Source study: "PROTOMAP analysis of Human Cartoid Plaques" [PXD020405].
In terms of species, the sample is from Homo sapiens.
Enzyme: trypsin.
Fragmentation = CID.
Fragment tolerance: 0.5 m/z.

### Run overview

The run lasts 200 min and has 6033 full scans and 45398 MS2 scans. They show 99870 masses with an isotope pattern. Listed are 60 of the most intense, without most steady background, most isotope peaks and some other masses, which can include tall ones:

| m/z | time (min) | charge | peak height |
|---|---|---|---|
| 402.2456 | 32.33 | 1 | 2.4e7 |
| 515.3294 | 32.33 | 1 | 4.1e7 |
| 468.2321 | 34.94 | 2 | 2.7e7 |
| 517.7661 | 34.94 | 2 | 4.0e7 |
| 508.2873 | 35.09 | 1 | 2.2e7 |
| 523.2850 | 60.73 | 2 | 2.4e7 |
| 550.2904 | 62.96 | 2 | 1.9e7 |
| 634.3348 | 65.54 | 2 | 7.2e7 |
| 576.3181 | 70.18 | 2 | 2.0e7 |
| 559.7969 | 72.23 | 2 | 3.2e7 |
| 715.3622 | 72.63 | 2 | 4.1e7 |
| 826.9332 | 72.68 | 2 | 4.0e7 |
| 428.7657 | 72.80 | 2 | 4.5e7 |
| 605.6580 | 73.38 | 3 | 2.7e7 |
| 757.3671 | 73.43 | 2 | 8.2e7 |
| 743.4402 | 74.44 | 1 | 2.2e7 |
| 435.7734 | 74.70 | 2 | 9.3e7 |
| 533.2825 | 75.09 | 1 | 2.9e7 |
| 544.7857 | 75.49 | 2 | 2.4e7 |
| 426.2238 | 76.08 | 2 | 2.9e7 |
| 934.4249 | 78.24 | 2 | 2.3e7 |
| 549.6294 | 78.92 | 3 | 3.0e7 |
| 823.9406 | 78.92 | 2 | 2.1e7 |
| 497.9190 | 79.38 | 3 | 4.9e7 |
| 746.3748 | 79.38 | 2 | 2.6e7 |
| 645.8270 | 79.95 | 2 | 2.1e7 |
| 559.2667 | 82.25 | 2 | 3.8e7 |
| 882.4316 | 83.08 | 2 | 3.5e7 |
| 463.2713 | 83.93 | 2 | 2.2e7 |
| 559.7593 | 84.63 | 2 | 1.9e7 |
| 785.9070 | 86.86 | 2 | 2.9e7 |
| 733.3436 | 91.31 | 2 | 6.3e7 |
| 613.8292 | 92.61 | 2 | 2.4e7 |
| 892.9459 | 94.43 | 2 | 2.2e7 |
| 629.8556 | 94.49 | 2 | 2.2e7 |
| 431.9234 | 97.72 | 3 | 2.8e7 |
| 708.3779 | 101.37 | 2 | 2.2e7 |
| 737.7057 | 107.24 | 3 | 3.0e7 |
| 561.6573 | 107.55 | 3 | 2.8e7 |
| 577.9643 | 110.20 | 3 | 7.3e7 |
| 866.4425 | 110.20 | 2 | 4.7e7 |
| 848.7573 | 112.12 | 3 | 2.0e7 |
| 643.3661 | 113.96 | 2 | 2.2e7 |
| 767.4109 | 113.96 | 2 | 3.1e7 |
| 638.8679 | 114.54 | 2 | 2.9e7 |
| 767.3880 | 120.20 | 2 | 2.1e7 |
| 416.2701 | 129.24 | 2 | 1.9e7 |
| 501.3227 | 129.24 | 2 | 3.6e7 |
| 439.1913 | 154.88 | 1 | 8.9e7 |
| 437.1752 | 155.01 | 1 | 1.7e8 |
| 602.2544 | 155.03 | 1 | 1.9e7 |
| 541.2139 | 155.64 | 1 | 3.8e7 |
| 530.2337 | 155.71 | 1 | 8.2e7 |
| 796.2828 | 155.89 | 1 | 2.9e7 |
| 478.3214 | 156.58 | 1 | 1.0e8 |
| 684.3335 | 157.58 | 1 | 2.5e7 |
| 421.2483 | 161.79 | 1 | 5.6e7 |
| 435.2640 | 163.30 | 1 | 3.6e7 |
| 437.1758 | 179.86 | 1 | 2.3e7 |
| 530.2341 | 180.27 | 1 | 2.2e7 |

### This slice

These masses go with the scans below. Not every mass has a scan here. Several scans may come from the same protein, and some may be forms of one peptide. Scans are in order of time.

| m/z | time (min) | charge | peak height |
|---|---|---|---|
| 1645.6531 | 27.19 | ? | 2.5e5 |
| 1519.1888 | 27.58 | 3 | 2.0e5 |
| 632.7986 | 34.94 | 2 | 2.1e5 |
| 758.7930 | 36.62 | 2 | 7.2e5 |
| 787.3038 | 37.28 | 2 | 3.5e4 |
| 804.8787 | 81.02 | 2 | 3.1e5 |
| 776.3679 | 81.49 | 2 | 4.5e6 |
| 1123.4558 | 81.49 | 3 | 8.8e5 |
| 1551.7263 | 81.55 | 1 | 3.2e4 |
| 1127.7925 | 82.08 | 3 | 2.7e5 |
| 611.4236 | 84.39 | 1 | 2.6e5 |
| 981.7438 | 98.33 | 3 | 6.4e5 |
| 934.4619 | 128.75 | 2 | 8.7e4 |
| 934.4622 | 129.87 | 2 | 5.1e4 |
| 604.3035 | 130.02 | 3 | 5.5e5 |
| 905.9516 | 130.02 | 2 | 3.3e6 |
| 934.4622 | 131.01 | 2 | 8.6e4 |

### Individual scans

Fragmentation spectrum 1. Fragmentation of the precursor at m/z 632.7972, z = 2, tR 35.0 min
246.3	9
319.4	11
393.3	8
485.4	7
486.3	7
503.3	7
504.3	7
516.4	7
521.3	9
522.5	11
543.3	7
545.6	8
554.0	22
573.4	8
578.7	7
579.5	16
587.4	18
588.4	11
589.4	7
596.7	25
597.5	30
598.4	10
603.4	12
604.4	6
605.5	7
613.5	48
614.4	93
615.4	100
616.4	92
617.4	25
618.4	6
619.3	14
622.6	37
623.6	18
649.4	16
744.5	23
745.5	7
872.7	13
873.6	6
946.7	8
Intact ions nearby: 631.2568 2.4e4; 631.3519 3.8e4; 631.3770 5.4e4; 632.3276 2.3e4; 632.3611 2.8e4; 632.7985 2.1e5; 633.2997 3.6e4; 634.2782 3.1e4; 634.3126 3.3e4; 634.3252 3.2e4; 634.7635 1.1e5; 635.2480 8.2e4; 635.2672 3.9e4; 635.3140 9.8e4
Fragment ions: none made
Assignment: no reliable match

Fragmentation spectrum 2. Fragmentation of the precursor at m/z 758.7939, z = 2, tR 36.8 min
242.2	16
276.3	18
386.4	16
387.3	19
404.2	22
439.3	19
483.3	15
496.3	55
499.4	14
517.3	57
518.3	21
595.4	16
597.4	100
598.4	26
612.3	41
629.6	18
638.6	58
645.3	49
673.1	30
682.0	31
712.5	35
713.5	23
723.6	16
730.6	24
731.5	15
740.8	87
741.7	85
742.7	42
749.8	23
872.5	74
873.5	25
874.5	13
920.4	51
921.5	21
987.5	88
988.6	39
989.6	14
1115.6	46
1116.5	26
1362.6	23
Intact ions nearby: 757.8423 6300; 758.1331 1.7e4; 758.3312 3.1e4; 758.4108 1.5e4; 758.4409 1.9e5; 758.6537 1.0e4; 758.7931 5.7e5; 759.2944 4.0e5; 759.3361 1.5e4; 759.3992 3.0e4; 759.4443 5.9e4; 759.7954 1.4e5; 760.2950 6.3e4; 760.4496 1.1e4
Fragment ions:
y2 +TR: 276.3
y3 +Y: 439.3
y4 +G: 496.3
y5 +T: 597.4
y6 +D: 712.5
y7 +C(cam): 872.5
y8 +D: 987.5
y9 +Q: 1115.6
y10(2+) +C(cam): 638.6
y11 +S: 1362.6
y11(2+): 682.0
y12(2+) +P: 730.6
b3 +GPS: 242.2
b6 +C(cam)QD: 645.3
b8 +C(cam)D: 920.4
precursor-18(2+): 749.8
y5 iso1: 598.4
y7 iso1: 873.5
b8 iso1: 921.5
y8 iso1: 988.6
y9 iso1: 1116.5
Assignment: GPSC(cam)QDC(cam)DTGYTR (99%)

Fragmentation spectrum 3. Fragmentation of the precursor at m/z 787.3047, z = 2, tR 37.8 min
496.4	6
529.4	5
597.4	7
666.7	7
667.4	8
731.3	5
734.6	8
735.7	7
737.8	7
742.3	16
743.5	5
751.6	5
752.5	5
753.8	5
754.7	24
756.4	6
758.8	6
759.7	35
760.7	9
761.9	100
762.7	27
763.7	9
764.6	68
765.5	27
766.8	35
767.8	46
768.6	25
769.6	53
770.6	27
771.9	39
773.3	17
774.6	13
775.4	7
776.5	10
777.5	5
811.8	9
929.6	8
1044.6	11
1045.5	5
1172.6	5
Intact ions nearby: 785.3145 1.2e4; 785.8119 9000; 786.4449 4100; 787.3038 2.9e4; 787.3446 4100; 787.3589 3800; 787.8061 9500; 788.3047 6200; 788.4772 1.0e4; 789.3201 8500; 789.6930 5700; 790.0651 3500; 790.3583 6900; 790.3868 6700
Fragment ions:
y4: 496.4
y5 +T: 597.4
y6 +D(cam): 769.6
y7 +C(cam): 929.6
y8 +D: 1044.6
y9 +Q: 1172.6
y6-18: 751.6
y6 iso1: 770.6
y8 iso1: 1045.5
Assignment: GPSC(cam)QDC(cam)D(cam)TGYTR (40%)

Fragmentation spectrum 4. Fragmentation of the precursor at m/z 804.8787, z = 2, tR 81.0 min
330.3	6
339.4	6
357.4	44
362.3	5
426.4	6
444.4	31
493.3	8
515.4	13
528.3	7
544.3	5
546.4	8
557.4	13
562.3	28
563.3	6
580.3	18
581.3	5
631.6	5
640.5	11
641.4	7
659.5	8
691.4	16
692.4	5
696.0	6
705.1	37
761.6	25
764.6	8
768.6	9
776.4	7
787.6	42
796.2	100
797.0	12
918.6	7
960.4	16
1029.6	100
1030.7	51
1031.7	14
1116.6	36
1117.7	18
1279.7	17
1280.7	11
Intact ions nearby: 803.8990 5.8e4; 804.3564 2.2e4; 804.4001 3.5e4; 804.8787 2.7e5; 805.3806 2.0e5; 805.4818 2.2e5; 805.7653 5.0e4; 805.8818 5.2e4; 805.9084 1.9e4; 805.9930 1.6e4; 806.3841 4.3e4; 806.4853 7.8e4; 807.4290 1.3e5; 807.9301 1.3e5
Fragment ions:
y6: 691.4
y9 +PQL: 1029.6
y9(2+): 515.4
y10 +S: 1116.6
y11 +Y: 1279.7
y11(2+): 640.5
y12(2+) +E: 705.1
y13(2+) +I: 761.6
b3 +SIE: 330.3
b4 +Y: 493.3
b5 +S: 580.3
b8 +PQL: 918.6
y5-18: 544.3
y11-18(2+): 631.6
y12-18(2+): 696.0
b6-18: 659.5
y5 or b5-18: 562.3
b7-18 or y7-17: 787.6
precursor-18(2+): 796.2
b5 iso1: 581.3
y6 iso1: 692.4
y9 iso1: 1030.7
y10 iso1: 1117.7
y11 iso1: 1280.7
Assignment: SIEYSPQLED(cam)AGSR (60%); else SIEYSPQLE(cam)DAGSR (5%)

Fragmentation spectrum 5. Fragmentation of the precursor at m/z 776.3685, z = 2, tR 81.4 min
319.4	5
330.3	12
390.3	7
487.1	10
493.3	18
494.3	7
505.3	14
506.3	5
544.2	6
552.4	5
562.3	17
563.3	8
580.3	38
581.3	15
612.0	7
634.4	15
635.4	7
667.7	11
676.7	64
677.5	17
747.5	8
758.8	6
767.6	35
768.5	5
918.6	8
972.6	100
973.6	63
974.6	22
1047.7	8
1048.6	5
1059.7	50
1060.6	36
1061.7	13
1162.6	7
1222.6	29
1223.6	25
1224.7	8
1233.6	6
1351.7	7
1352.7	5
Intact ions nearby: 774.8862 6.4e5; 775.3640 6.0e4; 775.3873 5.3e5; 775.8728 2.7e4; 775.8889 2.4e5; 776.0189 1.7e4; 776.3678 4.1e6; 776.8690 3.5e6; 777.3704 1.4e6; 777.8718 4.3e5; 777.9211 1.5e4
Fragment ions:
y3 +GSR: 319.4
y4 +A: 390.3
y5 +D: 505.3
y6 +E: 634.4
y7 +L: 747.5
y9 +PQ: 972.6
y9(2+): 487.1
y10 +S: 1059.7
y11 +Y: 1222.6
y11(2+): 612.0
y12 +E: 1351.7
y12(2+): 676.7
b3 +SIE: 330.3
b4 +Y: 493.3
b5 +S: 580.3
b8 +PQL: 918.6
b9 +E: 1047.7
b10 +D: 1162.6
b11 +A: 1233.6
y12-18(2+): 667.7
b5-18: 562.3
a5: 552.4
precursor-18(2+): 767.6
b4 iso1: 494.3
y5 iso1: 506.3
b5-18 iso1: 563.3
b5 iso1: 581.3
y6 iso1: 635.4
y9 iso1: 973.6
b9 iso1: 1048.6
y10 iso1: 1060.6
y11 iso1: 1223.6
y12 iso1: 1352.7
Assignment: SIEYSPQLEDAGSR (99%)

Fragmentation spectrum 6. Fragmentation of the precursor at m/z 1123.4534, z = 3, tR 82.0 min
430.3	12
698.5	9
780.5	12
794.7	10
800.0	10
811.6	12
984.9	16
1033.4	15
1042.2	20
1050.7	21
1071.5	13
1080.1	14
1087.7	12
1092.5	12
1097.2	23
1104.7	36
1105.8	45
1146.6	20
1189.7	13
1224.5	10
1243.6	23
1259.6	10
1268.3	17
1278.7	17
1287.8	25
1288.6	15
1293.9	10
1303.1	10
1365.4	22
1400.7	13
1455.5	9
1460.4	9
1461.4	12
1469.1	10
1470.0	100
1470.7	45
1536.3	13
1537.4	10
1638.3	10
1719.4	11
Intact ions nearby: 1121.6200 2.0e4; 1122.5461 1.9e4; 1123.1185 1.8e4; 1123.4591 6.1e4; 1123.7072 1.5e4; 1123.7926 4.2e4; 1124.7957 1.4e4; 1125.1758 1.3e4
Fragment ions:
y6: 780.5
y14(2+): 800.0
y18(2+): 984.9
y27(2+): 1470.0
b4: 430.3
b8: 794.7
b13: 1400.7
y27-18(2+): 1461.4
y22(2+) or b24(2+): 1259.6
Assignment: DSQVPGPIGC(cam)NC(cam)DPQ(deam)GSVSSQC(cam)DAAGQC(cam)QC(cam)K (25%); else DSQVPGPIGC(cam)NC(cam)DPQGSVSSQ(deam)C(cam)DAAGQC(cam)QC(cam)K (20%)

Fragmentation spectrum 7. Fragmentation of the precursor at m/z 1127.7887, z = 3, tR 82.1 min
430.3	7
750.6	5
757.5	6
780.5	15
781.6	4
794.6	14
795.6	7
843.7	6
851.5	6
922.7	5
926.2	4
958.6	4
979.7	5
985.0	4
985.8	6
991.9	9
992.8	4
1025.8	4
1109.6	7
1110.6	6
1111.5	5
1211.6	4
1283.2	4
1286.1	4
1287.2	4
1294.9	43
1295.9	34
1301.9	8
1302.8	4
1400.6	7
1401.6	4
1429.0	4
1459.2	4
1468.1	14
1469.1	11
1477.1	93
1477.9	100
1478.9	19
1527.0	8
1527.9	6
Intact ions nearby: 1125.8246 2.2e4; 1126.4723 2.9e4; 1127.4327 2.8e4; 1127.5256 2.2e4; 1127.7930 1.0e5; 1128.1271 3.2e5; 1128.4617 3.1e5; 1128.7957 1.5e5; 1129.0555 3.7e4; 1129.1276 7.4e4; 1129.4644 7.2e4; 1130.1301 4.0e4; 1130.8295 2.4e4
Fragment ions:
y6: 780.5
y10: 1211.6
y13(2+) +SSQ: 757.5
y23(2+): 1294.9
y27(2+): 1477.1
b4: 430.3
b8: 794.6
b13: 1400.6
b25(2+): 1301.9
b18-18(2+): 926.2
y27-18(2+) or y27-17(2+): 1468.1
y6 iso1: 781.6
b8 iso1: 795.6
b13 iso1: 1401.6
Assignment: DSQVPGPIGC(cam)NC(cam)DPQGSVSSQC(pam)DAAGQC(cam)QC(cam)K (35%)

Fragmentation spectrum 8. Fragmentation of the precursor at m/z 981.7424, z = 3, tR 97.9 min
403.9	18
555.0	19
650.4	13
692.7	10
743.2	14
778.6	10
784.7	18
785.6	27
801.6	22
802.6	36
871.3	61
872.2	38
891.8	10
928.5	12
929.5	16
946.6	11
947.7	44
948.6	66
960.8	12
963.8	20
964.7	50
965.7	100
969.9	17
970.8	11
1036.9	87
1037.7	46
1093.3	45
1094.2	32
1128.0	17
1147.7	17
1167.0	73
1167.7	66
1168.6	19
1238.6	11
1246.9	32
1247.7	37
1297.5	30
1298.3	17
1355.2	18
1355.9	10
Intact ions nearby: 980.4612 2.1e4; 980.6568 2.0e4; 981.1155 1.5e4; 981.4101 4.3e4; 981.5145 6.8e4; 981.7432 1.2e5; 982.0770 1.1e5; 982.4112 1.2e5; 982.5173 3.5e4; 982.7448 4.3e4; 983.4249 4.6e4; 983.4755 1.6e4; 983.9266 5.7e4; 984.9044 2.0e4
Fragment ions:
y7(2+): 403.9
y10(2+) +AC(cam)A: 555.0
y13(2+) +TC(cam)D: 743.2
y19(2+): 1036.9
y20(2+) +L: 1093.3
y21(2+) +F: 1167.0
y22(2+) +C(cam): 1246.9
y23(2+) +T: 1297.5
y24(2+) +D: 1355.2
y14(2+) or y21(3+): 778.6
b7 or y16(2+): 871.3
Assignment: FSDTC(cam)FLDTDGQ(deam)ATC(cam)DAC(cam)APGYTGRR (45%)

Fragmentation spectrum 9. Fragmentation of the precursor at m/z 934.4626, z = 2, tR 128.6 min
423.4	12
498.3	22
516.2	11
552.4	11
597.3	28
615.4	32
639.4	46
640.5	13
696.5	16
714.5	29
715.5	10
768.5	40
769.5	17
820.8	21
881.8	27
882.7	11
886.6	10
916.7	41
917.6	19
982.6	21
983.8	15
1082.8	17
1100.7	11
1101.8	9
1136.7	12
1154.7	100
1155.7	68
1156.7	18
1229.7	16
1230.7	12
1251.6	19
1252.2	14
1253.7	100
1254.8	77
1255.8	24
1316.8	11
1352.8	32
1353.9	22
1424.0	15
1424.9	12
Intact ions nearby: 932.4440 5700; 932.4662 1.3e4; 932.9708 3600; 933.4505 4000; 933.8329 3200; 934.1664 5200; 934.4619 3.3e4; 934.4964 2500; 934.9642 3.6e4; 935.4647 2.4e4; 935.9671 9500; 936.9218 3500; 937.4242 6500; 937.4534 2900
Fragment ions:
y3 +YLK: 423.4
y4 +E: 552.4
y5 +S: 639.4
y6 +E: 768.5
y8 +TL: 982.6
y9 +D(cam): 1154.7
y10 +V: 1253.7
y11 +V: 1352.8
y12 +A: 1424.0
y14(2+) +SE: 820.8
b5: 516.2
b6 +V: 615.4
b7 +V: 714.5
b8 +D(cam): 886.6
b10 +TL: 1100.7
b11 +E: 1229.7
b12 +S: 1316.8
y9-18: 1136.7
b5-18: 498.3
b6-18: 597.3
b7-18: 696.5
y5 iso1: 640.5
b7 iso1: 715.5
y6 iso1: 769.5
y8 iso1: 983.8
y9 iso1: 1155.7
b11 iso1: 1230.7
y10 iso1: 1254.8
y11 iso1: 1353.9
y12 iso1: 1424.9
Assignment: EVSEAVVD(cam)TLESEYLK (90%)

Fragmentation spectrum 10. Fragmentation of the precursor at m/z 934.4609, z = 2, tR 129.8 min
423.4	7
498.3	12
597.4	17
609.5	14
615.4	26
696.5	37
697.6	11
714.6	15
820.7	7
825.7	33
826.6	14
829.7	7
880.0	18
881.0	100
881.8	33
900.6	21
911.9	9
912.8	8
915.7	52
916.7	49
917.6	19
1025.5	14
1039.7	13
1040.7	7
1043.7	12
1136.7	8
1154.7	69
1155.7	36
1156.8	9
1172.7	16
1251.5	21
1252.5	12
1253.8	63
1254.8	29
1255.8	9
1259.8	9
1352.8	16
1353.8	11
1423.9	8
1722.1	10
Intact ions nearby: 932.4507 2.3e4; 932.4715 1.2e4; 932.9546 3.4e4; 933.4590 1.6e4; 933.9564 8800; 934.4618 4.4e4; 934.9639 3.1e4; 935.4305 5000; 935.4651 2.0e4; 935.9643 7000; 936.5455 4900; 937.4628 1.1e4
Same precursor as scan 9. A modification may sit on another residue here, which would move the fragments between the two sites. The peaks in common include scan 9's b6, b7, y3, y9, y10, y11, y12 and y14(2+).
Fragment ions:
y3 +YLK: 423.4
y4 +E(cam): 609.5
y5 +S: 696.5
y6 +E: 825.7
y8 +TL: 1039.7
y9 +D: 1154.7
y10 +V: 1253.8
y11 +V: 1352.8
y12 +A: 1423.9
y14(2+) +SE: 820.7
b6: 615.4
b7 +V: 714.6
b8 +D: 829.7
b10 +TL: 1043.7
b11 +E: 1172.7
b12 +S: 1259.8
y9-18: 1136.7
b5-18: 498.3
b6-18: 597.4
b15 or y15-17: 1722.1
y5 iso1: 697.6
y6 iso1: 826.6
y8 iso1: 1040.7
y9 iso1: 1155.7
y10 iso1: 1254.8
y11 iso1: 1353.8
Assignment: EVSEAVVDTLESE(cam)YLK (85%)

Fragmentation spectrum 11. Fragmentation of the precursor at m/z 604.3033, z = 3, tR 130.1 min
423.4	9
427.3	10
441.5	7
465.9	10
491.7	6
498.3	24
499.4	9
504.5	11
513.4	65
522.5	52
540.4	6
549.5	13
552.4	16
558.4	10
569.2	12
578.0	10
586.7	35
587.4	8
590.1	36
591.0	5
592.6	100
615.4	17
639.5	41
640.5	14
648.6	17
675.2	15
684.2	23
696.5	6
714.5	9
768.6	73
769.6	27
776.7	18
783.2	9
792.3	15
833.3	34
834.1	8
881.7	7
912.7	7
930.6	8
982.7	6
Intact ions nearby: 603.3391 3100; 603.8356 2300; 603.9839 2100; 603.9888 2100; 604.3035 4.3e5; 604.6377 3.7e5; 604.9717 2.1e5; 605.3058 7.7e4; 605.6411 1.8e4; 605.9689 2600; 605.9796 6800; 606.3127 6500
Compared with scan 10, the neutral mass is about 57.02 Da lighter. Shared peaks include that scan's b6, b7 and y3. Moved by the same mass, divided by the ion's charge: scan 10's y4 to 552.4, y5 to 639.5, y6 to 768.6, y8 to 982.7, y14(2+) to 792.3.
Fragment ions:
y3 +YLK: 423.4
y4 +E: 552.4
y5 +S: 639.5
y6 +E: 768.6
y7 +L: 881.7
y7(2+): 441.5
y8 +T: 982.7
y9(2+) +D: 549.5
y11(2+) +VV: 648.6
y12(2+) +A: 684.2
y14(2+) +SE: 792.3
b6: 615.4
b7 +V: 714.5
b9 +DT: 930.6
b9(2+): 465.9
b10(2+) +L: 522.5
b11(2+) +E: 586.7
b14(2+) +SEY: 776.7
b15(2+) +L: 833.3
y9-18(2+): 540.4
b4-18: 427.3
b5-18: 498.3
b7-18: 696.5
b9-18: 912.7
b10-18(2+): 513.4
b11-18(2+): 578.0
b5-18 iso1: 499.4
y5 iso1: 640.5
y6 iso1: 769.6
Assignment: EVSEAVVDTLESEYLK (99%)

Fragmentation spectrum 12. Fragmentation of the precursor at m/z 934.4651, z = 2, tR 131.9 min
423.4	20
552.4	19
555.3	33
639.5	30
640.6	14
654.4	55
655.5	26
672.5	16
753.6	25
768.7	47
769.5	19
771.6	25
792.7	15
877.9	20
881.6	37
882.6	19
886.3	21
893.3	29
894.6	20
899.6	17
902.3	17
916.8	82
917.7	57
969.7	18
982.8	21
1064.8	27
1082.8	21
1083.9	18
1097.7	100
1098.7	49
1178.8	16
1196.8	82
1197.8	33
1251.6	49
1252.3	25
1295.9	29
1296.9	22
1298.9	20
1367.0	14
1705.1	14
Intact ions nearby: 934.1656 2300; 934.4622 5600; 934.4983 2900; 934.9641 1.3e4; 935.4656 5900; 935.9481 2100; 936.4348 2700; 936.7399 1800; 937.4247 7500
Fragment ions:
y3 +YLK: 423.4
y4 +E: 552.4
y5 +S: 639.5
y6 +E: 768.7
y7 +L: 881.6
y8 +T: 982.8
y9 +D: 1097.7
y10 +V: 1196.8
y11 +V: 1295.9
y12 +A: 1367.0
b6: 672.5
b7 +V: 771.6
y10-18: 1178.8
b5-18: 555.3
b6-18: 654.4
b7-18: 753.6
b9-18: 969.7
b10-18: 1082.8
b12-18: 1298.9
y5 iso1: 640.6
b6-18 iso1: 655.5
y7 iso1: 882.6
b10-18 iso1: 1083.9
y9 iso1: 1098.7
y10 iso1: 1197.8
y11 iso1: 1296.9
Assignment: E(cam)VSEAVVDTLESEYLK (35%); else EVSE(cam)AVVDTLESEYLK (35%)

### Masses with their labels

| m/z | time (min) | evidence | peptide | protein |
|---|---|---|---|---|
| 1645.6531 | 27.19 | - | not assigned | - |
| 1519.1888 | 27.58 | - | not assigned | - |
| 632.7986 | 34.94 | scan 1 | not assigned | - |
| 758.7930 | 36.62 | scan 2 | GPSC(cam)QDC(cam)DTGYTR | HSPG2 |
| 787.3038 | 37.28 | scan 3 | GPSC(cam)QDC(cam)D(cam)TGYTR (only a guess) | HSPG2, if the peptide is right |
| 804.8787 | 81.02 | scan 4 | SIEYSPQLED(cam)AGSR (uncertain) | HSPG2, if the peptide is right |
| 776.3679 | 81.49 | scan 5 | SIEYSPQLEDAGSR | HSPG2 |
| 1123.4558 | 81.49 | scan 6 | DSQVPGPIGC(cam)NC(cam)DPQ(deam)GSVSSQC(cam)DAAGQC(cam)QC(cam)K (only a guess) | HSPG2, if the peptide is right |
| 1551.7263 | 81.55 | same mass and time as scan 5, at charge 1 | SIEYSPQLEDAGSR | HSPG2 |
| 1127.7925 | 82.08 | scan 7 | DSQVPGPIGC(cam)NC(cam)DPQGSVSSQC(pam)DAAGQC(cam)QC(cam)K (only a guess) | HSPG2, if the peptide is right |
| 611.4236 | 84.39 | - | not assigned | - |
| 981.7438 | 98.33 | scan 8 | FSDTC(cam)FLDTDGQ(deam)ATC(cam)DAC(cam)APGYTGRR (only a guess) | HSPG2, if the peptide is right |
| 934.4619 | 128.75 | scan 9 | EVSEAVVD(cam)TLESEYLK | HSPG2 |
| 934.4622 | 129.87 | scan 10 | EVSEAVVDTLESE(cam)YLK | HSPG2 |
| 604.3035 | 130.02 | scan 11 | EVSEAVVDTLESEYLK | HSPG2 |
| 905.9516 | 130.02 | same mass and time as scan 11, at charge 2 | EVSEAVVDTLESEYLK | HSPG2 |
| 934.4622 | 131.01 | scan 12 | E(cam)VSEAVVDTLESEYLK (only a guess) | HSPG2, if the peptide is right |

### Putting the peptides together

- Scans 2, 5, 9, 10 and 11: 3 peptides of Basement membrane-specific heparan sulfate proteoglycan core protein (HSPG2, P98160). These scans cover residues 93-106, 110-125 and 1134-1146 of its 4391 residues. Scans 3, 4, 6, 7, 8 and 12 may belong here too.